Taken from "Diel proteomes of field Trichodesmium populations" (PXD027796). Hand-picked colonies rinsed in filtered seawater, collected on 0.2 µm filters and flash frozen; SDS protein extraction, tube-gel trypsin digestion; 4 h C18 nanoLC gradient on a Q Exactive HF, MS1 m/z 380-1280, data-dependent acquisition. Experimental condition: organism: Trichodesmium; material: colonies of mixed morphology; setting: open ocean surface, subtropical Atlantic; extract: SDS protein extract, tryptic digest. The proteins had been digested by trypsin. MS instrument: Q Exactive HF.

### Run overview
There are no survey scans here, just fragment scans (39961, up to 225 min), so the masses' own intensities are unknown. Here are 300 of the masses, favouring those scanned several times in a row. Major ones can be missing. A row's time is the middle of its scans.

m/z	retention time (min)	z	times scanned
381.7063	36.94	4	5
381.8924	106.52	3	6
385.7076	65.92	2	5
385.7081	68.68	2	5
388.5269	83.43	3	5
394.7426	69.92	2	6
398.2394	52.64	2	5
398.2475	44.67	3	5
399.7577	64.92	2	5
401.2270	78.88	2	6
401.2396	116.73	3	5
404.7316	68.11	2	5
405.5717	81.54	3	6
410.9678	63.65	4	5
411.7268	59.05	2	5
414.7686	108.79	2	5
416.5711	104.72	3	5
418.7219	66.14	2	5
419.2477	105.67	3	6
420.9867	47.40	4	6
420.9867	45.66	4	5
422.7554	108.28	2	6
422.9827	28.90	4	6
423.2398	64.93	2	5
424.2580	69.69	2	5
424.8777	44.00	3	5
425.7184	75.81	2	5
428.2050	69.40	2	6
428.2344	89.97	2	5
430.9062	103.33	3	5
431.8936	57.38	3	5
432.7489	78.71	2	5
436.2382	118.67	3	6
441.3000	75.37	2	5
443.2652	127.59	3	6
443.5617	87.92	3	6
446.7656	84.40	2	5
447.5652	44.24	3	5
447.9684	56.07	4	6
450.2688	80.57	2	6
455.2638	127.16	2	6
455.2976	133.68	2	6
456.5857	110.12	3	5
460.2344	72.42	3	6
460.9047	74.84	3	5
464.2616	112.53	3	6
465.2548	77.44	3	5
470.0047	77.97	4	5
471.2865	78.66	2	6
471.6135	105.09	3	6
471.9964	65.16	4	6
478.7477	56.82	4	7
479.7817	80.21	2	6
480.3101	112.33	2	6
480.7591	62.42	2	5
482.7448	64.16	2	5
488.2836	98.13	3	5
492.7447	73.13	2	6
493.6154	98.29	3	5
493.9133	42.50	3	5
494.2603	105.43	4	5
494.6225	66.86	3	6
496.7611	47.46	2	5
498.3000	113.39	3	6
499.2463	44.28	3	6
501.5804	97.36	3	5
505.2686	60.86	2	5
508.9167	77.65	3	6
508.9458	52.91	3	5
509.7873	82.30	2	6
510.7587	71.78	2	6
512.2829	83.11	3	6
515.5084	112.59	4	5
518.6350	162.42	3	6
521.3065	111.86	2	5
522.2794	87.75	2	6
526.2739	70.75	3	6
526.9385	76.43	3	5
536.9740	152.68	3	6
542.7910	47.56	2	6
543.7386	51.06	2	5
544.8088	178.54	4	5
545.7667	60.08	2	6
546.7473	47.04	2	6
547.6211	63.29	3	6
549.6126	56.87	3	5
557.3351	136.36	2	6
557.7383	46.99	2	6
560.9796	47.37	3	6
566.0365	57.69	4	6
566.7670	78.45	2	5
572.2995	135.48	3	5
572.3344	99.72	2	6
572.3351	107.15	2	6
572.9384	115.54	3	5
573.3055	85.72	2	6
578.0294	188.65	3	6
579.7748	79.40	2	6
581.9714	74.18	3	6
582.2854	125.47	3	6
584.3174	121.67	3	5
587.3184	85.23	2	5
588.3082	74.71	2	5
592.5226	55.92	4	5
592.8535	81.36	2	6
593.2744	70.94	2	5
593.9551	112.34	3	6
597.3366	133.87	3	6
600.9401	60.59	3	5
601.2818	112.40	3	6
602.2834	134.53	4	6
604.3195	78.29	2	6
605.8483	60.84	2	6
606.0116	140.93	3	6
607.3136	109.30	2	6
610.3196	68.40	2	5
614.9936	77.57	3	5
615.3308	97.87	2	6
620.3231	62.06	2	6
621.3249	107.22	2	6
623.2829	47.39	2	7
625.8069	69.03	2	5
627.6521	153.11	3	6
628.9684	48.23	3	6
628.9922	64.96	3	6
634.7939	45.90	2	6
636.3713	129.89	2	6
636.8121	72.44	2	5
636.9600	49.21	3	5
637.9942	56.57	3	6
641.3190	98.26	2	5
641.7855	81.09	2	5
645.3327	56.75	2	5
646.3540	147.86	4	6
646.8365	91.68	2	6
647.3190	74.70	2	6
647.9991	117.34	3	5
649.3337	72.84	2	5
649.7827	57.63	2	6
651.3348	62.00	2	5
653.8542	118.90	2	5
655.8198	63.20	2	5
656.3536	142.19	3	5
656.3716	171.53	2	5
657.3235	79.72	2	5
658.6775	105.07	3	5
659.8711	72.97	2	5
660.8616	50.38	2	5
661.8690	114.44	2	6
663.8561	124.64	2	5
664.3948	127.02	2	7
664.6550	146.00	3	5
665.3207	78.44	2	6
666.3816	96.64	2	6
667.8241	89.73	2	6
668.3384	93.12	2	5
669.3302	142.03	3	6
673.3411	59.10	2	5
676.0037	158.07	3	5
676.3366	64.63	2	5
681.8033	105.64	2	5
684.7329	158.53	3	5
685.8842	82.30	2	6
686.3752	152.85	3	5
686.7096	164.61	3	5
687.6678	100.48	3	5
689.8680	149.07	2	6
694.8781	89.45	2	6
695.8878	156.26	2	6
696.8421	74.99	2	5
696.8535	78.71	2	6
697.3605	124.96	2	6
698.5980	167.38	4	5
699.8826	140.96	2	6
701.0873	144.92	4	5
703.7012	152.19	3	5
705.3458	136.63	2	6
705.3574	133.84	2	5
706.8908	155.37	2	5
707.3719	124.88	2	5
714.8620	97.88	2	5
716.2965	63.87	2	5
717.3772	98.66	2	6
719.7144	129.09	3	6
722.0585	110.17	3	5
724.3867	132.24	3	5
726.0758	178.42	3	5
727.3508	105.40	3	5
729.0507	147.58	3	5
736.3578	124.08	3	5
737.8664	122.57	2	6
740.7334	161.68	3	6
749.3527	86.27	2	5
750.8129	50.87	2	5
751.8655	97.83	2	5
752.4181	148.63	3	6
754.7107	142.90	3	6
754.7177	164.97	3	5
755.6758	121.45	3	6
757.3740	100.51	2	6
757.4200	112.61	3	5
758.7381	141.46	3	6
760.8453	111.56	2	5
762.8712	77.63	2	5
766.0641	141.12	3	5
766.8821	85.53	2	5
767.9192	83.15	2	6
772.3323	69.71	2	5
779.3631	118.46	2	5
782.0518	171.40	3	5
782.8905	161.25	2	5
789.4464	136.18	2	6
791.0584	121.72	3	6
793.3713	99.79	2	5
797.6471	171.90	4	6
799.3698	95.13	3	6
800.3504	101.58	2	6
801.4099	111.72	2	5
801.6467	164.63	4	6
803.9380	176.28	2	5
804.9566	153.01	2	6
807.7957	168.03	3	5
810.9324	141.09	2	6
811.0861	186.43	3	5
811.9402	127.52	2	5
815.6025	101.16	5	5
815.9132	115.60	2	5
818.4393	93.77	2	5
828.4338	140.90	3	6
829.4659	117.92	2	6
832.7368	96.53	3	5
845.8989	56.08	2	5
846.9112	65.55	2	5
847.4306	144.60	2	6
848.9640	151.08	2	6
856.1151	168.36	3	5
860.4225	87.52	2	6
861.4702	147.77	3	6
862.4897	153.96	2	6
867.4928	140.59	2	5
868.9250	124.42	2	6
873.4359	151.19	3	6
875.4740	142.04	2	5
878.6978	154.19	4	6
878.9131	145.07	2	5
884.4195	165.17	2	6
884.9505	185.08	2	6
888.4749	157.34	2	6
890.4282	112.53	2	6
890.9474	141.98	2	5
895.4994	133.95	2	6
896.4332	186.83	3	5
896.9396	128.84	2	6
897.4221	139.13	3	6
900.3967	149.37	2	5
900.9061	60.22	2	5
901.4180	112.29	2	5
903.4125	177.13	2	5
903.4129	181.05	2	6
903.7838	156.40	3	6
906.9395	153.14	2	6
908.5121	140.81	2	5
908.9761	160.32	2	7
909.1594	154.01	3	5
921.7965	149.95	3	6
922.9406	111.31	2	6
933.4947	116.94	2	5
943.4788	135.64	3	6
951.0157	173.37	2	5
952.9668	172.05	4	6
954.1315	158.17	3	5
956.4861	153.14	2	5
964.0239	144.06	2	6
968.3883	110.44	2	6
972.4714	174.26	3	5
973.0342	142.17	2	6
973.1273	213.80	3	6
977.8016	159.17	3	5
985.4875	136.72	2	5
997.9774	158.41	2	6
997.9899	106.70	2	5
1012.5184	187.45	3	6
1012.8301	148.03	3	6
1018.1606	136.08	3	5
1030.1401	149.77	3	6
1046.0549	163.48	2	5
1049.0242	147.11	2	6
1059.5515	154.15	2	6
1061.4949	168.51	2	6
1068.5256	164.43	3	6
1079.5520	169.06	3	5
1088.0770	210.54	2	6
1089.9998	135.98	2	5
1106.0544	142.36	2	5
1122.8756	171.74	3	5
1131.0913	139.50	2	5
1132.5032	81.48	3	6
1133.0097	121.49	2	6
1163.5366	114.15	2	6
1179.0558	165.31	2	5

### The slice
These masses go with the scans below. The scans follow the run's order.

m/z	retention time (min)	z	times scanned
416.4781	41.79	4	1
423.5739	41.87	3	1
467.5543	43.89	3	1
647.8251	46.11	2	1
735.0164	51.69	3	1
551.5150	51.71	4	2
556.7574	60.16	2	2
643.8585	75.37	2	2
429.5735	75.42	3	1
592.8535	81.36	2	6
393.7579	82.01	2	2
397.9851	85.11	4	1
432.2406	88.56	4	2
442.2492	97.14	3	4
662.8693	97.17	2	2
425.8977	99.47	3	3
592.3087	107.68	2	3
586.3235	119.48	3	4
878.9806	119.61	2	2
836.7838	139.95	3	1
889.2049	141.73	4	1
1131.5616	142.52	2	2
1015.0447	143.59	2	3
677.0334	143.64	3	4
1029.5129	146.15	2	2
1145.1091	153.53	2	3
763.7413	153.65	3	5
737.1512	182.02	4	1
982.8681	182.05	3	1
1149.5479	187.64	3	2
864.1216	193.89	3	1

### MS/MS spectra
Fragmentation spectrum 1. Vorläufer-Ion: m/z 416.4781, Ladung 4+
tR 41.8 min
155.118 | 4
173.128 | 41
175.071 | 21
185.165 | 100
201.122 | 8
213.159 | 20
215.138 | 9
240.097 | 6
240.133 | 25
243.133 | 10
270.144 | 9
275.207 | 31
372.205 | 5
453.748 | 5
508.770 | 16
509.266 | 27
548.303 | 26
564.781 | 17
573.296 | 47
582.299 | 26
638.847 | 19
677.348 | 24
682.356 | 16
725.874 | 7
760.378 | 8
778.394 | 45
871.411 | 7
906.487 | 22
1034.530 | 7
Leading candidate: VISSIEQKTEGSEKK
How sure: near certain
Other contenders: nothing close
Labelled peaks:
155.118 | 4 "unknown"
173.128 | 41 "int IS-CO"
175.071 | 21 "int SS"
185.165 | 100 "a2"
201.122 | 8 "int IS"
213.159 | 20 "b2"
215.138 | 9 "int IE-CO"
240.097 | 6 "unknown"
240.133 | 25 "unknown"
243.133 | 10 "int IE"
270.144 | 9 "unknown"
275.207 | 31 "y2"
372.205 | 5 "unknown"
453.748 | 5 "y8(2+)"
508.770 | 16 "y9-H2O(2+)"
509.266 | 27 "y9-NH3(2+)"
548.303 | 26 "y5"
564.781 | 17 "unknown"
573.296 | 47 "y10-H2O(2+)"
582.299 | 26 "y10(2+)"
638.847 | 19 "y11(2+)"
677.348 | 24 "y6"
682.356 | 16 "y12(2+)"
725.874 | 7 "y13(2+)"
760.378 | 8 "y7-H2O"
778.394 | 45 "y7"
871.411 | 7 "unknown"
906.487 | 22 "y8"
1034.530 | 7 "unknown"

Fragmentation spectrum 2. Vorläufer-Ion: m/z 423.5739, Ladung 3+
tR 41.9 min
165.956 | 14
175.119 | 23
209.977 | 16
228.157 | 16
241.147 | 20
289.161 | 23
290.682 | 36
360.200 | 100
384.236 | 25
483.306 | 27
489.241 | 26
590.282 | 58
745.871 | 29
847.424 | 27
Leading candidate: VQRVPVTEAGGR
How sure: near certain
Other contenders: nothing close
Labelled peaks:
165.956 | 14 "unknown"
175.119 | 23 "y1"
209.977 | 16 "unknown"
228.157 | 16 "unknown"
241.147 | 20 "unknown"
289.161 | 23 "y3"
290.682 | 36 "b5(2+)"
360.200 | 100 "y4"
384.236 | 25 "b3"
483.306 | 27 "b4"
489.241 | 26 "y5"
590.282 | 58 "y6"
745.871 | 29 "unknown"
847.424 | 27 "unknown"

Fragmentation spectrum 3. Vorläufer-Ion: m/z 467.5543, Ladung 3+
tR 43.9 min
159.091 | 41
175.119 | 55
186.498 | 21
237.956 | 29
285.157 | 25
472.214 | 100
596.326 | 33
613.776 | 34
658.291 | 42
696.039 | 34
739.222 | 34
Leading candidate: RDAEWM(ox)GQVHR
How sure: very likely
Other contenders: nothing close
Labelled peaks:
159.091 | 41 "imm W"
175.119 | 55 "y1"
186.498 | 21 "unknown"
237.956 | 29 "unknown"
285.157 | 25 "int GQV"
472.214 | 100 "b4"
596.326 | 33 "y5"
613.776 | 34 "b10(2+)"
658.291 | 42 "b5"
696.039 | 34 "unknown"
739.222 | 34 "unknown"

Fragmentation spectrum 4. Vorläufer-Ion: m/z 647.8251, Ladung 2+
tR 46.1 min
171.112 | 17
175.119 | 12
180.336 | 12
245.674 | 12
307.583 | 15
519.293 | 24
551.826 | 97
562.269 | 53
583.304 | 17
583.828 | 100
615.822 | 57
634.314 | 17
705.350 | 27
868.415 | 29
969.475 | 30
Leading candidate: GIGPTYADKSER picked at isotope +1
How sure: near certain
Other contenders: nothing close
Labelled peaks:
171.112 | 17 "b2"
175.119 | 12 "y1"
180.336 | 12 "unknown"
245.674 | 12 "unknown"
307.583 | 15 "unknown"
519.293 | 24 "y4"
551.826 | 97 "unknown"
562.269 | 53 "y10(2+)"
583.304 | 17 "unknown"
583.828 | 100 "unknown"
615.822 | 57 "unknown"
634.314 | 17 "y5"
705.350 | 27 "y6"
868.415 | 29 "y7"
969.475 | 30 "y8"

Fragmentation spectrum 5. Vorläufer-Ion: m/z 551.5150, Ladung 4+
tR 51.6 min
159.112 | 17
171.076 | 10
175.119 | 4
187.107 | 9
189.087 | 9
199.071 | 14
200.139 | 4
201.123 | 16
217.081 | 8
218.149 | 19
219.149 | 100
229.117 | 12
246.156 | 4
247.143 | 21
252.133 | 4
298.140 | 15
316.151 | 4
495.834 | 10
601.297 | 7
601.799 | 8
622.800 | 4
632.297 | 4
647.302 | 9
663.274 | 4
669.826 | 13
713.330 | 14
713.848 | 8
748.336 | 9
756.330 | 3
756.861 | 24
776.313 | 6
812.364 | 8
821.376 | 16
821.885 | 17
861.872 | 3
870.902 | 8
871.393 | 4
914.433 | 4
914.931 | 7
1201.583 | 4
Leading candidate: FVESVESSHGDQDRQNAVAK
How sure: very likely
Other contenders: nothing close
Labelled peaks:
159.112 | 17 "y3(2+)"
171.076 | 10 "unknown"
175.119 | 4 "unknown"
187.107 | 9 "int SV"
189.087 | 9 "int ES-CO"
199.071 | 14 "int ES-H2O"
200.139 | 4 "y2-H2O"
201.123 | 16 "y2-NH3"
217.081 | 8 "int ES"
218.149 | 19 "y2"
219.149 | 100 "a2"
229.117 | 12 "int VE"
246.156 | 4 "unknown"
247.143 | 21 "b2"
252.133 | 4 "unknown"
298.140 | 15 "int VES-H2O"
316.151 | 4 "int VES"
495.834 | 10 "unknown"
601.297 | 7 "y11(2+)"
601.799 | 8 "y11(2+)+i"
622.800 | 4 "unknown"
632.297 | 4 "unknown"
647.302 | 9 "unknown"
663.274 | 4 "unknown"
669.826 | 13 "y12(2+)"
713.330 | 14 "unknown"
713.848 | 8 "unknown"
748.336 | 9 "y14-NH3(2+)"
756.330 | 3 "unknown"
756.861 | 24 "y14(2+)"
776.313 | 6 "unknown"
812.364 | 8 "y15-H2O(2+)"
821.376 | 16 "y15(2+)"
821.885 | 17 "y15(2+)+i"
861.872 | 3 "unknown"
870.902 | 8 "y16(2+)"
871.393 | 4 "unknown"
914.433 | 4 "y17(2+)"
914.931 | 7 "y17(2+)+i"
1201.583 | 4 "y11"

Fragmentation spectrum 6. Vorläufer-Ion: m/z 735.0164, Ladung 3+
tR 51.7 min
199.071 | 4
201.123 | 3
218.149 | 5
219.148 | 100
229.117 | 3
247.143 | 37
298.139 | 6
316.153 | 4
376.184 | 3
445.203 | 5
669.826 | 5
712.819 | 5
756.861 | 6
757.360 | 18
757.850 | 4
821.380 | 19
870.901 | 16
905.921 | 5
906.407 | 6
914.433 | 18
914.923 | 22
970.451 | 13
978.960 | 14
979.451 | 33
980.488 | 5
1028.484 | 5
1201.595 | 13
The same neutral mass as scan 5, in a different charge state and at about the same time. Recurring here: scan 5's b2, y2, y11, y12(2+), y14(2+), y15(2+), y16(2+) and y17(2+).
Leading candidate: FVESVESSHGDQDRQNAVAK
How sure: very likely
Other contenders: nothing close
Labelled peaks:
199.071 | 4 "unknown"
201.123 | 3 "y2-NH3"
218.149 | 5 "y2"
219.148 | 100 "a2"
229.117 | 3 "int VE"
247.143 | 37 "b2"
298.139 | 6 "unknown"
316.153 | 4 "unknown"
376.184 | 3 "b3"
445.203 | 5 "b4-H2O"
669.826 | 5 "y12(2+)"
712.819 | 5 "unknown"
756.861 | 6 "y14(2+)"
757.360 | 18 "unknown"
757.850 | 4 "unknown"
821.380 | 19 "y15(2+)"
870.901 | 16 "y16(2+)"
905.921 | 5 "y17-NH3(2+)"
906.407 | 6 "unknown"
914.433 | 18 "y17(2+)"
914.923 | 22 "unknown"
970.451 | 13 "y18-NH3(2+)"
978.960 | 14 "y18(2+)"
979.451 | 33 "unknown"
980.488 | 5 "unknown"
1028.484 | 5 "y19(2+)"
1201.595 | 13 "y11"

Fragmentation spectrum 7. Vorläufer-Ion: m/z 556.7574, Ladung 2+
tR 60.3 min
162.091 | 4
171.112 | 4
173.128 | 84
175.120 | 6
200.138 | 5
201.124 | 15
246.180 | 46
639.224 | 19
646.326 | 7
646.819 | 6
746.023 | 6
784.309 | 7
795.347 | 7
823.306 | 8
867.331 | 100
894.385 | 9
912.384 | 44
Leading candidate: TVEGDDIDVK with a sodium ion in place of a proton (+21.982 Da) (unlocalised)
How sure: toss-up
Other contenders: nothing close
Labelled peaks:
162.091 | 4 "unknown"
171.112 | 4 "unknown"
173.128 | 84 "a2"
175.120 | 6 "unknown"
200.138 | 5 "unknown"
201.124 | 15 "b2"
246.180 | 46 "y2"
639.224 | 19 "b6"
646.326 | 7 "unknown"
646.819 | 6 "unknown"
746.023 | 6 "unknown"
784.309 | 7 "unknown"
795.347 | 7 "unknown"
823.306 | 8 "unknown"
867.331 | 100 "b8"
894.385 | 9 "y8-H2O"
912.384 | 44 "y8"

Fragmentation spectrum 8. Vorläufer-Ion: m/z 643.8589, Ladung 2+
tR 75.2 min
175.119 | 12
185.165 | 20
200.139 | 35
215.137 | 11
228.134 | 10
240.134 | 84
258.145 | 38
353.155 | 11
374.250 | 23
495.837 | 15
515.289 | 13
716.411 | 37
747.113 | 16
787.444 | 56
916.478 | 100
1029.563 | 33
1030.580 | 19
Leading candidate: GTVIEANLDKAR
How sure: near certain
Other contenders: nothing close
Labelled peaks:
175.119 | 12 "y1"
185.165 | 20 "unknown"
200.139 | 35 "int KA"
215.137 | 11 "unknown"
228.134 | 10 "int NL"
240.134 | 84 "b3-H2O"
258.145 | 38 "b3"
353.155 | 11 "unknown"
374.250 | 23 "y3"
495.837 | 15 "unknown"
515.289 | 13 "y9(2+)"
716.411 | 37 "y6"
747.113 | 16 "unknown"
787.444 | 56 "y7"
916.478 | 100 "y8"
1029.563 | 33 "y9"
1030.580 | 19 "unknown"

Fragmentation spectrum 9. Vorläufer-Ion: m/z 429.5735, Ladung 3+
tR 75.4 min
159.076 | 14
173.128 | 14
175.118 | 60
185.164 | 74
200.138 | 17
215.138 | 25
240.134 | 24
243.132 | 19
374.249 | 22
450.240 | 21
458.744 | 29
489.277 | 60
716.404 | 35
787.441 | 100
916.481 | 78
Same neutral mass as scan 8, at another charge and at about the same time. The peaks in common include that scan's y1, y3, y6, y7 and y8.
Leading candidate: GTVIEANLDKAR
How sure: near certain
Other contenders: nothing close
Labelled peaks:
159.076 | 14 "b2"
173.128 | 14 "unknown"
175.118 | 60 "y1"
185.164 | 74 "unknown"
200.138 | 17 "int KA"
215.138 | 25 "int IE-CO"
240.134 | 24 "b3-H2O"
243.132 | 19 "int IE"
374.249 | 22 "y3"
450.240 | 21 "unknown"
458.744 | 29 "y8(2+)"
489.277 | 60 "y4"
716.404 | 35 "y6"
787.441 | 100 "y7"
916.481 | 78 "y8"

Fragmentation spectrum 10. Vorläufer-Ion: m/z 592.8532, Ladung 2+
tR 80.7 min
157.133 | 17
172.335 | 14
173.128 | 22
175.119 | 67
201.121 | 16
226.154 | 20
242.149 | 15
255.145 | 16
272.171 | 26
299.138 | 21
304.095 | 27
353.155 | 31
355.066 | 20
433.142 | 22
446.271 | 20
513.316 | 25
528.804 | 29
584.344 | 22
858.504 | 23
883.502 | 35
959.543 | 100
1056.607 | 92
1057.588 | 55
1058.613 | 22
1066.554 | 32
Leading candidate: KPTGEILAISR
How sure: very likely
Other contenders: nothing close
Labelled peaks:
157.133 | 17 "unknown"
172.335 | 14 "unknown"
173.128 | 22 "int IS-CO"
175.119 | 67 "y1"
201.121 | 16 "int IS"
226.154 | 20 "b2"
242.149 | 15 "unknown"
255.145 | 16 "unknown"
272.171 | 26 "unknown"
299.138 | 21 "unknown"
304.095 | 27 "unknown"
353.155 | 31 "unknown"
355.066 | 20 "unknown"
433.142 | 22 "unknown"
446.271 | 20 "y4"
513.316 | 25 "unknown"
528.804 | 29 "y10(2+)"
584.344 | 22 "p-NH3(2+)"
858.504 | 23 "y8"
883.502 | 35 "unknown"
959.543 | 100 "y9"
1056.607 | 92 "y10"
1057.588 | 55 "unknown"
1058.613 | 22 "unknown"
1066.554 | 32 "unknown"

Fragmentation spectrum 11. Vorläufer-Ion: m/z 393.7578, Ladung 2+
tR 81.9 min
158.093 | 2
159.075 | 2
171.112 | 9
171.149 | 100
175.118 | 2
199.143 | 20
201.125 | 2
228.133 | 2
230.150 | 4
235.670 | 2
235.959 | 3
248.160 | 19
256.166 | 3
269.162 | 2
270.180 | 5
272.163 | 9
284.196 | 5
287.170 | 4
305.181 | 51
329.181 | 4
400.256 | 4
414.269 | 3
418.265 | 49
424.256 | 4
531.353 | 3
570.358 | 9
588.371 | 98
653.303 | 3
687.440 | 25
Leading candidate: VVGILGTK
How sure: near certain
Other contenders: nothing close
Labelled peaks:
158.093 | 2 "unknown"
159.075 | 2 "int GT"
171.112 | 9 "int GI"
171.149 | 100 "a2"
175.118 | 2 "unknown"
199.143 | 20 "b2"
201.125 | 2 "y4-NH3(2+)"
228.133 | 2 "unknown"
230.150 | 4 "y2-H2O"
235.670 | 2 "unknown"
235.959 | 3 "unknown"
248.160 | 19 "y2"
256.166 | 3 "b3"
269.162 | 2 "unknown"
270.180 | 5 "int VGI"
272.163 | 9 "unknown"
284.196 | 5 "int GIL"
287.170 | 4 "y3-H2O"
305.181 | 51 "y3"
329.181 | 4 "unknown"
400.256 | 4 "y4-H2O"
414.269 | 3 "unknown"
418.265 | 49 "y4"
424.256 | 4 "unknown"
531.353 | 3 "y5"
570.358 | 9 "y6-H2O"
588.371 | 98 "y6"
653.303 | 3 "unknown"
687.440 | 25 "y7"

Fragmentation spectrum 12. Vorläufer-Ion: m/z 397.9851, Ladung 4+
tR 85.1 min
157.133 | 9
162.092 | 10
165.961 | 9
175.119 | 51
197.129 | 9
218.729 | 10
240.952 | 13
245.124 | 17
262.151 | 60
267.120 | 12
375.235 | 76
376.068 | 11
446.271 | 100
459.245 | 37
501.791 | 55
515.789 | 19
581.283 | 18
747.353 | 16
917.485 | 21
Leading candidate: FTRKPTGEILAISR
How sure: very likely
Other contenders: nothing close
Labelled peaks:
157.133 | 9 "unknown"
162.092 | 10 "unknown"
165.961 | 9 "unknown"
175.119 | 51 "y1"
197.129 | 9 "unknown"
218.729 | 10 "unknown"
240.952 | 13 "unknown"
245.124 | 17 "y2-NH3"
262.151 | 60 "y2"
267.120 | 12 "unknown"
375.235 | 76 "y3"
376.068 | 11 "unknown"
446.271 | 100 "y4"
459.245 | 37 "b8(2+)"
501.791 | 55 "unknown"
515.789 | 19 "b9(2+)"
581.283 | 18 "unknown"
747.353 | 16 "unknown"
917.485 | 21 "b8"

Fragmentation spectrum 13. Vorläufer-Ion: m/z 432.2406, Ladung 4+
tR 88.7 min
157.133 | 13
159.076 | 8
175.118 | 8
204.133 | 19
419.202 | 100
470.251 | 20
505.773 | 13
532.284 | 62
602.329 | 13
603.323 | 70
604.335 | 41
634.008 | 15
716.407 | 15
Leading candidate: RFDIALAGGQDHLKGK
How sure: very likely
Other contenders: nothing close
Labelled peaks:
157.133 | 13 "unknown"
159.076 | 8 "unknown"
175.118 | 8 "unknown"
204.133 | 19 "y2"
419.202 | 100 "b3"
470.251 | 20 "y9(2+)"
505.773 | 13 "y10(2+)"
532.284 | 62 "b4"
602.329 | 13 "unknown"
603.323 | 70 "b5"
604.335 | 41 "unknown"
634.008 | 15 "unknown"
716.407 | 15 "b6"

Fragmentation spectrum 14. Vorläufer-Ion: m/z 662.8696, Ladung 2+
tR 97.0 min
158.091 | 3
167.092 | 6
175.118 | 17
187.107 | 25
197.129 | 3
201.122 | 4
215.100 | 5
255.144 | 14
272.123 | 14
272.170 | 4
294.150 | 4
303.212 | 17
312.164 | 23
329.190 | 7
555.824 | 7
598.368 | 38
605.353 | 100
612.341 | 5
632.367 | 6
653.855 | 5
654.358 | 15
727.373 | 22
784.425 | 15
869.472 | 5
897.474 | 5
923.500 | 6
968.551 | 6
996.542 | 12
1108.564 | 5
Leading candidate: DVGLRADGIVGPR
How sure: near certain
Other contenders: nothing close
Labelled peaks:
158.091 | 3 "y1-NH3"
167.092 | 6 "unknown"
175.118 | 17 "y1"
187.107 | 25 "a2"
197.129 | 3 "unknown"
201.122 | 4 "unknown"
215.100 | 5 "b2"
255.144 | 14 "y2-NH3"
272.123 | 14 "b3"
272.170 | 4 "y2"
294.150 | 4 "unknown"
303.212 | 17 "unknown"
312.164 | 23 "y3-NH3"
329.190 | 7 "y3"
555.824 | 7 "y11(2+)"
598.368 | 38 "y6"
605.353 | 100 "y12(2+)"
612.341 | 5 "b6"
632.367 | 6 "unknown"
653.855 | 5 "p-H2O(2+)"
654.358 | 15 "p-NH3(2+)"
727.373 | 22 "b7"
784.425 | 15 "y8"
869.472 | 5 "unknown"
897.474 | 5 "b9"
923.500 | 6 "y9-NH3"
968.551 | 6 "a10"
996.542 | 12 "b10"
1108.564 | 5 "unknown"

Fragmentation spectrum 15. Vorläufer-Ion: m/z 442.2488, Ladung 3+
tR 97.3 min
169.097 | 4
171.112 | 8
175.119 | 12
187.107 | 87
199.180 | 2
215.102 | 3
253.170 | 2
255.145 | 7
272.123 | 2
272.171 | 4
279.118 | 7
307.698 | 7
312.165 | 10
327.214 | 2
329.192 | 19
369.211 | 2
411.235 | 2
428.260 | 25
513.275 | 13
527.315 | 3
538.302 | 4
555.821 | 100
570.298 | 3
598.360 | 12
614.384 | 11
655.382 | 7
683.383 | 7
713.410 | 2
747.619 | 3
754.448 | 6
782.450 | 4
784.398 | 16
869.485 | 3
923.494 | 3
Same neutral mass as scan 14, in a different charge state and at about the same time. Recurring here: scan 14's b2, b3, y1, y2, y3, y6 and y11(2+).
Leading candidate: DVGLRADGIVGPR
How sure: near certain
Other contenders: nothing close
Labelled peaks:
169.097 | 4 "unknown"
171.112 | 8 "int GL"
175.119 | 12 "y1"
187.107 | 87 "a2"
199.180 | 2 "unknown"
215.102 | 3 "b2"
253.170 | 2 "unknown"
255.145 | 7 "y2-NH3"
272.123 | 2 "b3"
272.171 | 4 "y2"
279.118 | 7 "unknown"
307.698 | 7 "unknown"
312.165 | 10 "y3-NH3"
327.214 | 2 "int GLR"
329.192 | 19 "y3"
369.211 | 2 "unknown"
411.235 | 2 "y4-NH3"
428.260 | 25 "y4"
513.275 | 13 "unknown"
527.315 | 3 "y10(2+)"
538.302 | 4 "unknown"
555.821 | 100 "y11(2+)"
570.298 | 3 "unknown"
598.360 | 12 "y6"
614.384 | 11 "unknown"
655.382 | 7 "unknown"
683.383 | 7 "unknown"
713.410 | 2 "unknown"
747.619 | 3 "unknown"
754.448 | 6 "unknown"
782.450 | 4 "unknown"
784.398 | 16 "b8"
869.485 | 3 "unknown"
923.494 | 3 "unknown"

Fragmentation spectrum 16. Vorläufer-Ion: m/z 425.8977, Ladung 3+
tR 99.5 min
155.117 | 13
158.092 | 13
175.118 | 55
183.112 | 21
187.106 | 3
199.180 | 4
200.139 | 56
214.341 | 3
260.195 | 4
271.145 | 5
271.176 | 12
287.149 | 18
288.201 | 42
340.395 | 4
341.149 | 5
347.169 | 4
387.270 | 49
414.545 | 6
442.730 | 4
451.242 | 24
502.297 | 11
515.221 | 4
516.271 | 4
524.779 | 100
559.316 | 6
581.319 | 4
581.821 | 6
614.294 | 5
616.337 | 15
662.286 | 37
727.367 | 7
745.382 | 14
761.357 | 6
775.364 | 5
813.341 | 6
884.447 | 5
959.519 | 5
Leading candidate: NLFREGGDVIR
How sure: near certain
Other contenders: nothing close
Labelled peaks:
155.117 | 13 "unknown"
158.092 | 13 "y1-NH3"
175.118 | 55 "y1"
183.112 | 21 "unknown"
187.106 | 3 "unknown"
199.180 | 4 "unknown"
200.139 | 56 "a2"
214.341 | 3 "unknown"
260.195 | 4 "unknown"
271.145 | 5 "unknown"
271.176 | 12 "y2-NH3"
287.149 | 18 "unknown"
288.201 | 42 "y2"
340.395 | 4 "unknown"
341.149 | 5 "unknown"
347.169 | 4 "unknown"
387.270 | 49 "y3"
414.545 | 6 "unknown"
442.730 | 4 "y8-NH3(2+)"
451.242 | 24 "y8(2+)"
502.297 | 11 "y4"
515.221 | 4 "unknown"
516.271 | 4 "y9-NH3(2+)"
524.779 | 100 "y9(2+)"
559.316 | 6 "y5"
581.319 | 4 "y10(2+)"
581.821 | 6 "y10(2+)+i"
614.294 | 5 "unknown"
616.337 | 15 "y6"
662.286 | 37 "unknown"
727.367 | 7 "y7-H2O"
745.382 | 14 "y7"
761.357 | 6 "unknown"
775.364 | 5 "unknown"
813.341 | 6 "unknown"
884.447 | 5 "y8-NH3"
959.519 | 5 "unknown"

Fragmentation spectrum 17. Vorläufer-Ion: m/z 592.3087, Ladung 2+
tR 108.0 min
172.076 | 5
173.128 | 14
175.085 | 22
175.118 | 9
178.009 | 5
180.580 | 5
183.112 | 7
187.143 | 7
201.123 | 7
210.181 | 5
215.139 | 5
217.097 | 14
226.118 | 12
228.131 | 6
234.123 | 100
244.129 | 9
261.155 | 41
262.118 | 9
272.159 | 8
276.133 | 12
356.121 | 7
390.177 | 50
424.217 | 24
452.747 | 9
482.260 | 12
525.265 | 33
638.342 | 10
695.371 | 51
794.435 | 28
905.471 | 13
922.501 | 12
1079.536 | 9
Leading candidate: NFQVGLTYNK
How sure: near certain
Other contenders: nothing close
Labelled peaks:
172.076 | 5 "unknown"
173.128 | 14 "unknown"
175.085 | 22 "unknown"
175.118 | 9 "unknown"
178.009 | 5 "unknown"
180.580 | 5 "unknown"
183.112 | 7 "unknown"
187.143 | 7 "int LT-CO"
201.123 | 7 "unknown"
210.181 | 5 "unknown"
215.139 | 5 "int LT"
217.097 | 14 "unknown"
226.118 | 12 "unknown"
228.131 | 6 "unknown"
234.123 | 100 "a2"
244.129 | 9 "y2-NH3"
261.155 | 41 "y2"
262.118 | 9 "b2"
272.159 | 8 "int GLT"
276.133 | 12 "int FQ"
356.121 | 7 "unknown"
390.177 | 50 "b3"
424.217 | 24 "y3"
452.747 | 9 "y8-H2O(2+)"
482.260 | 12 "unknown"
525.265 | 33 "y4"
638.342 | 10 "unknown"
695.371 | 51 "y6"
794.435 | 28 "y7"
905.471 | 13 "y8-NH3"
922.501 | 12 "y8"
1079.536 | 9 "unknown"

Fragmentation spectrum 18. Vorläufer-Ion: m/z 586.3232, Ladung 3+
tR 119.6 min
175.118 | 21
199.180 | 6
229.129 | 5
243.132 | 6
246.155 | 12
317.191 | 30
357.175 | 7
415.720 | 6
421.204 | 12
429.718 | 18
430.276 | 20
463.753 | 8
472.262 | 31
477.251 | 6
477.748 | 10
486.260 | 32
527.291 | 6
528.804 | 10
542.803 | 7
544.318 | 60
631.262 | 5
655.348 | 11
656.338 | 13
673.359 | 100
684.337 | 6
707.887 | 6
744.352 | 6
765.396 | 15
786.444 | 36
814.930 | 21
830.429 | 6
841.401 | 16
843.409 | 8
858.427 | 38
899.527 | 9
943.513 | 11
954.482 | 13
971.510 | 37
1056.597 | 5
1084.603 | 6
Leading candidate: KVDRETELIENLAAR
How sure: near certain
Other contenders: nothing close
Labelled peaks:
175.118 | 21 "y1"
199.180 | 6 "unknown"
229.129 | 5 "y2-NH3"
243.132 | 6 "int EL"
246.155 | 12 "y2"
317.191 | 30 "y3"
357.175 | 7 "int IEN"
415.720 | 6 "unknown"
421.204 | 12 "b7-NH3(2+)"
429.718 | 18 "b7(2+)"
430.276 | 20 "y4"
463.753 | 8 "unknown"
472.262 | 31 "y12(3+)"
477.251 | 6 "b8-H2O(2+)"
477.748 | 10 "b8-NH3(2+)"
486.260 | 32 "b8(2+)"
527.291 | 6 "y5-NH3"
528.804 | 10 "unknown"
542.803 | 7 "b9(2+)"
544.318 | 60 "y5"
631.262 | 5 "unknown"
655.348 | 11 "y6-H2O"
656.338 | 13 "y6-NH3"
673.359 | 100 "y6"
684.337 | 6 "unknown"
707.887 | 6 "y12(2+)"
744.352 | 6 "unknown"
765.396 | 15 "y13(2+)"
786.444 | 36 "y7"
814.930 | 21 "y14(2+)"
830.429 | 6 "a7"
841.401 | 16 "b7-NH3"
843.409 | 8 "unknown"
858.427 | 38 "b7"
899.527 | 9 "y8"
943.513 | 11 "a8"
954.482 | 13 "b8-NH3"
971.510 | 37 "b8"
1056.597 | 5 "a9"
1084.603 | 6 "b9"

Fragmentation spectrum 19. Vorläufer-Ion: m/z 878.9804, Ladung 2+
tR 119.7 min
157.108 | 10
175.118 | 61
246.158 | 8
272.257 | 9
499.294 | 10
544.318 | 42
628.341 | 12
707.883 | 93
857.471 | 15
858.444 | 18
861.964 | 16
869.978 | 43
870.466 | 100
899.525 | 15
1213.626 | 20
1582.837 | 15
The same neutral mass as scan 18, in a different charge state and at about the same time. The peaks in common include that scan's y1, y2, y5, y8 and y12(2+).
Leading candidate: KVDRETELIENLAAR
How sure: near certain
Other contenders: nothing close
Labelled peaks:
157.108 | 10 "y1-H2O"
175.118 | 61 "y1"
246.158 | 8 "y2"
272.257 | 9 "unknown"
499.294 | 10 "b4"
544.318 | 42 "y5"
628.341 | 12 "b5"
707.883 | 93 "y12(2+)"
857.471 | 15 "unknown"
858.444 | 18 "unknown"
861.964 | 16 "unknown"
869.978 | 43 "p-H2O(2+)"
870.466 | 100 "p-NH3(2+)"
899.525 | 15 "y8"
1213.626 | 20 "b10"
1582.837 | 15 "b14"

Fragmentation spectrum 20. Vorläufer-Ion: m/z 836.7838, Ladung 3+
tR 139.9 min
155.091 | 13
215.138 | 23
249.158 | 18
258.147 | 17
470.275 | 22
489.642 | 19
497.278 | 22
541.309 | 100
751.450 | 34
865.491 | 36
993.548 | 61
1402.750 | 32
Leading candidate: RALEAPLNQIANNSGVEGSVIVEK
How sure: toss-up
Other contenders: nothing close
Labelled peaks:
155.091 | 13 "unknown"
215.138 | 23 "unknown"
249.158 | 18 "unknown"
258.147 | 17 "y2-H2O"
470.275 | 22 "b4"
489.642 | 19 "unknown"
497.278 | 22 "b9(2+)"
541.309 | 100 "b5"
751.450 | 34 "b7"
865.491 | 36 "b8"
993.548 | 61 "b9"
1402.750 | 32 "unknown"

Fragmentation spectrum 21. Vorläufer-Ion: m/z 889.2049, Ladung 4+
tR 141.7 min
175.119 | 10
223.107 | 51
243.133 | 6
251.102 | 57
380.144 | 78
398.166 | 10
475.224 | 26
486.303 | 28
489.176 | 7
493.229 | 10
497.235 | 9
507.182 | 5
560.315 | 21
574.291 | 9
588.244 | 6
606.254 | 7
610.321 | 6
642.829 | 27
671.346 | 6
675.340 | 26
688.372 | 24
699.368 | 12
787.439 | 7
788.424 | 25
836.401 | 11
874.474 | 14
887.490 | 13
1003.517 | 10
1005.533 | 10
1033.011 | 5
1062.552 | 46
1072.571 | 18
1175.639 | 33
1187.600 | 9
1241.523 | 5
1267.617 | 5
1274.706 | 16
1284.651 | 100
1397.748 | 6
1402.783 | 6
Leading candidate: unknown

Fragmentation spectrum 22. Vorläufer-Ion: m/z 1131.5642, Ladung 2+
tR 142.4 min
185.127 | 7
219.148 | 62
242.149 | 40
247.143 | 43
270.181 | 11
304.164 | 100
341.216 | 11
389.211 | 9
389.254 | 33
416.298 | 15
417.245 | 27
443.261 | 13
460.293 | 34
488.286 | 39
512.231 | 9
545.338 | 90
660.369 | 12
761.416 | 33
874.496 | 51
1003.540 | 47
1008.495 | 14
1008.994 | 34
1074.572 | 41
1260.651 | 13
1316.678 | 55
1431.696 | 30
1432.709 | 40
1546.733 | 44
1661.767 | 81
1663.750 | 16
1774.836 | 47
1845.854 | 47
Leading candidate: none found

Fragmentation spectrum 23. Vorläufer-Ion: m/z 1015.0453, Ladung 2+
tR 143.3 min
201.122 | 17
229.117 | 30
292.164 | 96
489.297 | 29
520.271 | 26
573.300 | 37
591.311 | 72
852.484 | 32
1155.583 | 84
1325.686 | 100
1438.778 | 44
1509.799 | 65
Leading candidate: EVYKALGISTDTYVTGLAK
How sure: very likely
Other contenders: nothing close
Labelled peaks:
201.122 | 17 "a2"
229.117 | 30 "b2"
292.164 | 96 "int YK"
489.297 | 29 "y5"
520.271 | 26 "b4"
573.300 | 37 "b5-H2O"
591.311 | 72 "b5"
852.484 | 32 "y8"
1155.583 | 84 "y11"
1325.686 | 100 "y13"
1438.778 | 44 "y14"
1509.799 | 65 "y15"

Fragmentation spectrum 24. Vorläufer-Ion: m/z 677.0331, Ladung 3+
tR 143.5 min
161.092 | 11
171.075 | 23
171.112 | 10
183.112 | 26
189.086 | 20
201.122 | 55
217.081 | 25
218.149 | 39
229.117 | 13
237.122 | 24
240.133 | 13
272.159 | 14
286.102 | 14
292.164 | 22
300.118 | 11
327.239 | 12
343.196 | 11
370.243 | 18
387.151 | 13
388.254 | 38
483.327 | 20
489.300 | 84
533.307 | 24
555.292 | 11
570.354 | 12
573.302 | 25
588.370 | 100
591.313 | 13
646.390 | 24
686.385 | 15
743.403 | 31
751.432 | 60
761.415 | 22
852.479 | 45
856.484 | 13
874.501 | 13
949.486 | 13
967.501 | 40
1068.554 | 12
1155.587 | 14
The same neutral mass as scan 23, at another charge and at about the same time. Recurring here: scan 23's b2, b5, y5, y8 and y11.
Leading candidate: EVYKALGISTDTYVTGLAK
How sure: near certain
Other contenders: nothing close
Labelled peaks:
161.092 | 11 "int ST-CO"
171.075 | 23 "int ST-H2O"
171.112 | 10 "int LG"
183.112 | 26 "unknown"
189.086 | 20 "int ST"
201.122 | 55 "a2"
217.081 | 25 "int TD"
218.149 | 39 "y2"
229.117 | 13 "b2"
237.122 | 24 "unknown"
240.133 | 13 "unknown"
272.159 | 14 "int TGL"
286.102 | 14 "unknown"
292.164 | 22 "int YK"
300.118 | 11 "unknown"
327.239 | 12 "unknown"
343.196 | 11 "int TGLA"
370.243 | 18 "y4-H2O"
387.151 | 13 "unknown"
388.254 | 38 "y4"
483.327 | 20 "unknown"
489.300 | 84 "y5"
533.307 | 24 "unknown"
555.292 | 11 "unknown"
570.354 | 12 "y6-H2O"
573.302 | 25 "b5-H2O"
588.370 | 100 "y6"
591.313 | 13 "b5"
646.390 | 24 "unknown"
686.385 | 15 "b6-H2O"
743.403 | 31 "b7-H2O"
751.432 | 60 "y7"
761.415 | 22 "b7"
852.479 | 45 "y8"
856.484 | 13 "b8-H2O"
874.501 | 13 "b8"
949.486 | 13 "y9-H2O"
967.501 | 40 "y9"
1068.554 | 12 "y10"
1155.587 | 14 "y11"

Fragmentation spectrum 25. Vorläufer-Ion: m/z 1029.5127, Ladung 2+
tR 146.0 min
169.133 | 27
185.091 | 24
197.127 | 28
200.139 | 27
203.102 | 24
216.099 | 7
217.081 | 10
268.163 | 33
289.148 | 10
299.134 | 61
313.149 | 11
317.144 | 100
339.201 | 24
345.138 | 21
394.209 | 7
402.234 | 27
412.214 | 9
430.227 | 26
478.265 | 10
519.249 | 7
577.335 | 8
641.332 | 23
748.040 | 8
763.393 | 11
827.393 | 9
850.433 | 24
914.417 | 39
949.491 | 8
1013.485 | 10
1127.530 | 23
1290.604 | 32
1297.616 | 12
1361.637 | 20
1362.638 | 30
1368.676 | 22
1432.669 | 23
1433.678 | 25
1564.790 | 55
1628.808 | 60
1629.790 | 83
Leading candidate: TTNLPVAAYNVSGEYAM(ox)IK
How sure: near certain
Other contenders: nothing close
Labelled peaks:
169.133 | 27 "int PV-CO"
185.091 | 24 "b2-H2O"
197.127 | 28 "int PV"
200.139 | 27 "unknown"
203.102 | 24 "b2"
216.099 | 7 "int TN"
217.081 | 10 "unknown"
268.163 | 33 "int PVA"
289.148 | 10 "a3"
299.134 | 61 "b3-H2O"
313.149 | 11 "unknown"
317.144 | 100 "b3"
339.201 | 24 "int PVAA"
345.138 | 21 "unknown"
394.209 | 7 "unknown"
402.234 | 27 "a4"
412.214 | 9 "b4-H2O"
430.227 | 26 "b4"
478.265 | 10 "y4"
519.249 | 7 "unknown"
577.335 | 8 "y5-CH4SO"
641.332 | 23 "y5"
748.040 | 8 "unknown"
763.393 | 11 "y7-CH4SO"
827.393 | 9 "y7"
850.433 | 24 "unknown"
914.417 | 39 "y8"
949.491 | 8 "y9-CH4SO"
1013.485 | 10 "y9"
1127.530 | 23 "y10"
1290.604 | 32 "y11"
1297.616 | 12 "unknown"
1361.637 | 20 "y12"
1362.638 | 30 "y12+i"
1368.676 | 22 "y13-CH4SO"
1432.669 | 23 "y13"
1433.678 | 25 "y13+i"
1564.790 | 55 "y15-CH4SO"
1628.808 | 60 "y15"
1629.790 | 83 "unknown"

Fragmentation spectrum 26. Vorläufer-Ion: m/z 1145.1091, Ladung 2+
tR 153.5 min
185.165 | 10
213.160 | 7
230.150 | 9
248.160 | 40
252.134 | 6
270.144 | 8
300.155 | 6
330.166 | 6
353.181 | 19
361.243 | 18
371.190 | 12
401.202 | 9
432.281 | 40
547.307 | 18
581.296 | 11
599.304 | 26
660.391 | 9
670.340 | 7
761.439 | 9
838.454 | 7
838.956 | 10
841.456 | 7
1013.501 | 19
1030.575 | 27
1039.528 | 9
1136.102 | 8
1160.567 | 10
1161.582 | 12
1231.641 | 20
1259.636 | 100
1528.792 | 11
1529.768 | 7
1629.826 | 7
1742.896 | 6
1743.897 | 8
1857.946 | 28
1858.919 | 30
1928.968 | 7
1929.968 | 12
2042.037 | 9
Leading candidate: IVSQADARGDFVPTATIDALTK
How sure: near certain
Other contenders: nothing close
Labelled peaks:
185.165 | 10 "a2"
213.160 | 7 "b2"
230.150 | 9 "y2-H2O"
248.160 | 40 "y2"
252.134 | 6 "int PTA-H2O"
270.144 | 8 "int PTA"
300.155 | 6 "int IDA"
330.166 | 6 "int TID"
353.181 | 19 "unknown"
361.243 | 18 "y3"
371.190 | 12 "int PTAT"
401.202 | 9 "int ATID"
432.281 | 40 "y4"
547.307 | 18 "y5"
581.296 | 11 "unknown"
599.304 | 26 "int PTATID"
660.391 | 9 "y6"
670.340 | 7 "b13-NH3(2+)"
761.439 | 9 "y7"
838.454 | 7 "y16(2+)"
838.956 | 10 "y16(2+)+i"
841.456 | 7 "b8"
1013.501 | 19 "b10"
1030.575 | 27 "y10"
1039.528 | 9 "unknown"
1136.102 | 8 "p-H2O(2+)"
1160.567 | 10 "b11"
1161.582 | 12 "unknown"
1231.641 | 20 "a12"
1259.636 | 100 "b12"
1528.792 | 11 "unknown"
1529.768 | 7 "unknown"
1629.826 | 7 "b16"
1742.896 | 6 "b17"
1743.897 | 8 "b17+i"
1857.946 | 28 "b18"
1858.919 | 30 "unknown"
1928.968 | 7 "b19"
1929.968 | 12 "b19+i"
2042.037 | 9 "b20"

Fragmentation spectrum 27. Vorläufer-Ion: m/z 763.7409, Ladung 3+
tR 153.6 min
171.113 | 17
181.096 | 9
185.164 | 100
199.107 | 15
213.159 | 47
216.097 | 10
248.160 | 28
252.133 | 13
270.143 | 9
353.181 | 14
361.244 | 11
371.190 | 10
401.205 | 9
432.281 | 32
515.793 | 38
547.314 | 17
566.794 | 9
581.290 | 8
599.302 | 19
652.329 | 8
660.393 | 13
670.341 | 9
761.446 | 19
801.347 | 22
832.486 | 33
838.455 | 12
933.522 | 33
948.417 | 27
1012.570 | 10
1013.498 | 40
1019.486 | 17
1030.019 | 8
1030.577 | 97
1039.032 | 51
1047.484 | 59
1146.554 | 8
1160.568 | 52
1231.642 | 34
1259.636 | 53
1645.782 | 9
Same neutral mass as scan 26, at another charge and at about the same time. Recurring here: that scan's y2, y3, y4, y5, y6, y7, y10 and y16(2+).
Leading candidate: IVSQADARGDFVPTATIDALTK
How sure: near certain
Other contenders: nothing close
Labelled peaks:
171.113 | 17 "int PT-CO"
181.096 | 9 "int PT-H2O"
185.164 | 100 "a2"
199.107 | 15 "int PT"
213.159 | 47 "b2"
216.097 | 10 "int SQ"
248.160 | 28 "y2"
252.133 | 13 "int PTA-H2O"
270.143 | 9 "int PTA"
353.181 | 14 "unknown"
361.244 | 11 "y3"
371.190 | 10 "int PTAT"
401.205 | 9 "int ATID"
432.281 | 32 "y4"
515.793 | 38 "y10(2+)"
547.314 | 17 "y5"
566.794 | 9 "unknown"
581.290 | 8 "unknown"
599.302 | 19 "int PTATID"
652.329 | 8 "unknown"
660.393 | 13 "y6"
670.341 | 9 "b13-NH3(2+)"
761.446 | 19 "y7"
801.347 | 22 "unknown"
832.486 | 33 "unknown"
838.455 | 12 "y16(2+)"
933.522 | 33 "y9"
948.417 | 27 "unknown"
1012.570 | 10 "y10-H2O"
1013.498 | 40 "b10"
1019.486 | 17 "unknown"
1030.019 | 8 "y20-H2O(2+)"
1030.577 | 97 "y10"
1039.032 | 51 "y20(2+)"
1047.484 | 59 "unknown"
1146.554 | 8 "unknown"
1160.568 | 52 "b11"
1231.642 | 34 "a12"
1259.636 | 53 "b12"
1645.782 | 9 "unknown"

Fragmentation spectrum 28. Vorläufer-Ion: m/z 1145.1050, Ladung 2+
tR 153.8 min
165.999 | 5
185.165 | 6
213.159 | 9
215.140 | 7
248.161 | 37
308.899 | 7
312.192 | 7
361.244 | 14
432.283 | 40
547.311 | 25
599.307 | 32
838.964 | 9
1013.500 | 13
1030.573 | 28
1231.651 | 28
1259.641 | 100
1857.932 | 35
The same neutral mass as scan 27, at another charge and at about the same time. Recurring here: scan 27's b2, b10, b12, y2, y3, y4, y5 and y10.
Leading candidate: IVSQADARGDFVPTATIDALTK
How sure: very likely
Other contenders: nothing close
Labelled peaks:
165.999 | 5 "unknown"
185.165 | 6 "a2"
213.159 | 9 "b2"
215.140 | 7 "int TI"
248.161 | 37 "y2"
308.899 | 7 "unknown"
312.192 | 7 "unknown"
361.244 | 14 "y3"
432.283 | 40 "y4"
547.311 | 25 "y5"
599.307 | 32 "int PTATID"
838.964 | 9 "unknown"
1013.500 | 13 "b10"
1030.573 | 28 "y10"
1231.651 | 28 "unknown"
1259.641 | 100 "b12"
1857.932 | 35 "b18"

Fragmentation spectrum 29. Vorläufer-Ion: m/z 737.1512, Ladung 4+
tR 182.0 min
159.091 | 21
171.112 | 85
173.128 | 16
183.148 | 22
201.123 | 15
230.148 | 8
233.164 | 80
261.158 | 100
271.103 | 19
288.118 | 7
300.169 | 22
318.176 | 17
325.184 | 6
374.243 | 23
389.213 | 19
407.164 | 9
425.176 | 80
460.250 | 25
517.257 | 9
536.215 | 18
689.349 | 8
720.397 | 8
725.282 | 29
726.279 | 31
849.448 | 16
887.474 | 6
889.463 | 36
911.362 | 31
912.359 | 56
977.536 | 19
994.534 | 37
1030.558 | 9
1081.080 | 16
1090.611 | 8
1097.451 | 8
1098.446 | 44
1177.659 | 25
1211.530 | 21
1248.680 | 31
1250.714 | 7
Leading candidate: AVVTADTKTAPIGTEELASLKEFIAAGNK
How sure: near certain
Other contenders: nothing close
Labelled peaks:
159.091 | 21 "unknown"
171.112 | 85 "b2"
173.128 | 16 "int VT-CO"
183.148 | 22 "unknown"
201.123 | 15 "int VT"
230.148 | 8 "int TK"
233.164 | 80 "unknown"
261.158 | 100 "y2"
271.103 | 19 "unknown"
288.118 | 7 "int TAD"
300.169 | 22 "unknown"
318.176 | 17 "y3"
325.184 | 6 "unknown"
374.243 | 23 "unknown"
389.213 | 19 "y4"
407.164 | 9 "unknown"
425.176 | 80 "unknown"
460.250 | 25 "y5"
517.257 | 9 "unknown"
536.215 | 18 "unknown"
689.349 | 8 "unknown"
720.397 | 8 "y7"
725.282 | 29 "unknown"
726.279 | 31 "unknown"
849.448 | 16 "y8"
887.474 | 6 "b9"
889.463 | 36 "y17(2+)"
911.362 | 31 "unknown"
912.359 | 56 "unknown"
977.536 | 19 "y9"
994.534 | 37 "y19(2+)"
1030.558 | 9 "unknown"
1081.080 | 16 "unknown"
1090.611 | 8 "y10"
1097.451 | 8 "unknown"
1098.446 | 44 "unknown"
1177.659 | 25 "y11"
1211.530 | 21 "unknown"
1248.680 | 31 "y12"
1250.714 | 7 "unknown"

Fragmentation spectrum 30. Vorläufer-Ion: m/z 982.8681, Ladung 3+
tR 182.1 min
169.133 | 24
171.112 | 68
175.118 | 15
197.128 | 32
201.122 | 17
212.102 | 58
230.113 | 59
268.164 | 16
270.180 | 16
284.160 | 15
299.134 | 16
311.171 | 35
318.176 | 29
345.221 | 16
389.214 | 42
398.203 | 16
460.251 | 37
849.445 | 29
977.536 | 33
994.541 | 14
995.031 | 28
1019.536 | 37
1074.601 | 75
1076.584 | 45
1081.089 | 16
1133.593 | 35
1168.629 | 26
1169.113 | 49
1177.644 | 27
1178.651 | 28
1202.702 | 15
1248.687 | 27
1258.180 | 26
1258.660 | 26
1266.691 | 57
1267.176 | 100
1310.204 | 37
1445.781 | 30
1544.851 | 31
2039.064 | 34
Leading candidate: AVVTADTKTAPIGTEELASLKEFIAAGNK picked at isotope +1
How sure: very likely
Other contenders: nothing close
Labelled peaks:
169.133 | 24 "unknown"
171.112 | 68 "b2"
175.118 | 15 "unknown"
197.128 | 32 "unknown"
201.122 | 17 "unknown"
212.102 | 58 "unknown"
230.113 | 59 "unknown"
268.164 | 16 "int PIG"
270.180 | 16 "b3"
284.160 | 15 "unknown"
299.134 | 16 "unknown"
311.171 | 35 "unknown"
318.176 | 29 "y3"
345.221 | 16 "unknown"
389.214 | 42 "y4"
398.203 | 16 "unknown"
460.251 | 37 "y5"
849.445 | 29 "y8"
977.536 | 33 "y9"
994.541 | 14 "y19(2+)"
995.031 | 28 "unknown"
1019.536 | 37 "unknown"
1074.601 | 75 "unknown"
1076.584 | 45 "unknown"
1081.089 | 16 "unknown"
1133.593 | 35 "unknown"
1168.629 | 26 "unknown"
1169.113 | 49 "unknown"
1177.644 | 27 "y11"
1178.651 | 28 "y11+i"
1202.702 | 15 "unknown"
1248.687 | 27 "y12"
1258.180 | 26 "unknown"
1258.660 | 26 "unknown"
1266.691 | 57 "unknown"
1267.176 | 100 "unknown"
1310.204 | 37 "unknown"
1445.781 | 30 "unknown"
1544.851 | 31 "unknown"
2039.064 | 34 "unknown"

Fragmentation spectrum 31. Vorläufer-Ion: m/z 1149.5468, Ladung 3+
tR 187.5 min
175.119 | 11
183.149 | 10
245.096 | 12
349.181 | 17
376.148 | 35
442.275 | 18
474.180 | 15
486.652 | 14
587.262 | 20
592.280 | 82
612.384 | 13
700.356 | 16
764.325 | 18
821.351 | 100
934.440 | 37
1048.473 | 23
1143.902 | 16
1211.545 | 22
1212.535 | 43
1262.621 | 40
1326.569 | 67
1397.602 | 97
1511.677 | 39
Leading candidate: VTNEE(me)IGFEKTPYDVSLIADYNIGGDGWSSR
How sure: long shot
Other contenders: VTNE(me)EIGFEKTPYDVSLIADYNIGGDGWSSR (long shot)
The doubt is over which residue is modified.
Labelled peaks (top candidate):
175.119 | 11 "y1"
183.149 | 10 "unknown"
245.096 | 12 "unknown"
349.181 | 17 "y3"
376.148 | 35 "int PYD"
442.275 | 18 "unknown"
474.180 | 15 "unknown"
486.652 | 14 "unknown"
587.262 | 20 "b5"
592.280 | 82 "y5"
612.384 | 13 "unknown"
700.356 | 16 "b6"
764.325 | 18 "y7"
821.351 | 100 "y8"
934.440 | 37 "y9"
1048.473 | 23 "y10"
1143.902 | 16 "unknown"
1211.545 | 22 "y11"
1212.535 | 43 "unknown"
1262.621 | 40 "b11"
1326.569 | 67 "y12"
1397.602 | 97 "y13"
1511.677 | 39 "unknown"

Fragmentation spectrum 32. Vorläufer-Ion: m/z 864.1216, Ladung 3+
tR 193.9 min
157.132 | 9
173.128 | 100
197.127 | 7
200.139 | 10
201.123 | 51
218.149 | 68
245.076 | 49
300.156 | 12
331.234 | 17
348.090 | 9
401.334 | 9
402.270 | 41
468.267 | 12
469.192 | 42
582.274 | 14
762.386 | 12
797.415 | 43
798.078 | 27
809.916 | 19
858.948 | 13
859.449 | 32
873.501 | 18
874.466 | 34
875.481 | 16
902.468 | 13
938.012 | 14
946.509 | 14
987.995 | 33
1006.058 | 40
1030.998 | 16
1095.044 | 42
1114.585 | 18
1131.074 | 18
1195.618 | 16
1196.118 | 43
Leading candidate: SLYTDHEIFLRELVSNGVDAIAK
How sure: very likely
Other contenders: nothing close
Labelled peaks:
157.132 | 9 "unknown"
173.128 | 100 "a2"
197.127 | 7 "unknown"
200.139 | 10 "y2-H2O"
201.123 | 51 "b2"
218.149 | 68 "y2"
245.076 | 49 "unknown"
300.156 | 12 "int DAI"
331.234 | 17 "y3"
348.090 | 9 "unknown"
401.334 | 9 "unknown"
402.270 | 41 "y4"
468.267 | 12 "unknown"
469.192 | 42 "unknown"
582.274 | 14 "unknown"
762.386 | 12 "unknown"
797.415 | 43 "y21(3+)"
798.078 | 27 "unknown"
809.916 | 19 "unknown"
858.948 | 13 "b14(2+)"
859.449 | 32 "unknown"
873.501 | 18 "unknown"
874.466 | 34 "y9"
875.481 | 16 "unknown"
902.468 | 13 "b15(2+)"
938.012 | 14 "unknown"
946.509 | 14 "unknown"
987.995 | 33 "b17(2+)"
1006.058 | 40 "y18(2+)"
1030.998 | 16 "unknown"
1095.044 | 42 "b19(2+)"
1114.585 | 18 "unknown"
1131.074 | 18 "unknown"
1195.618 | 16 "y21(2+)"
1196.118 | 43 "y21(2+)+i"

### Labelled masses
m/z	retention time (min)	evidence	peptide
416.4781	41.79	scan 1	VISSIEQKTEGSEKK
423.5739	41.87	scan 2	VQRVPVTEAGGR
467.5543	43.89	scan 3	RDAEWM(ox)GQVHR
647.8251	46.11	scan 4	GIGPTYADKSER picked at isotope +1
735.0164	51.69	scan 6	FVESVESSHGDQDRQNAVAK
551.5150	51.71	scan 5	FVESVESSHGDQDRQNAVAK
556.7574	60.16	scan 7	TVEGDDIDVK, carrying a sodium ion in place of a proton (+21.982 Da) at an undetermined site (only a guess)
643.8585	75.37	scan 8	GTVIEANLDKAR
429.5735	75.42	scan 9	GTVIEANLDKAR
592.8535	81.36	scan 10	KPTGEILAISR
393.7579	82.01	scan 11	VVGILGTK
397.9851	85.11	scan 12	FTRKPTGEILAISR
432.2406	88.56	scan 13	RFDIALAGGQDHLKGK
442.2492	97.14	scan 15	DVGLRADGIVGPR
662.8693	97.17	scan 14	DVGLRADGIVGPR
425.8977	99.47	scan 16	NLFREGGDVIR
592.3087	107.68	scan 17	NFQVGLTYNK
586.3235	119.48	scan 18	KVDRETELIENLAAR
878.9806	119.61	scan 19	KVDRETELIENLAAR
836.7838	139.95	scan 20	RALEAPLNQIANNSGVEGSVIVEK (uncertain)
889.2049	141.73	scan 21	unassigned
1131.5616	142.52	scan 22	unassigned
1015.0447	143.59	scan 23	EVYKALGISTDTYVTGLAK
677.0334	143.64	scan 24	EVYKALGISTDTYVTGLAK
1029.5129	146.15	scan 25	TTNLPVAAYNVSGEYAM(ox)IK
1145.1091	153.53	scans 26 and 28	IVSQADARGDFVPTATIDALTK
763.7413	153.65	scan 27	IVSQADARGDFVPTATIDALTK
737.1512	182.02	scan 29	AVVTADTKTAPIGTEELASLKEFIAAGNK
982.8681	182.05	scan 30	AVVTADTKTAPIGTEELASLKEFIAAGNK picked at isotope +1
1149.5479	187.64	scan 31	VTNEE(me)IGFEKTPYDVSLIADYNIGGDGWSSR (only a guess)
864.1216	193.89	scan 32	SLYTDHEIFLRELVSNGVDAIAK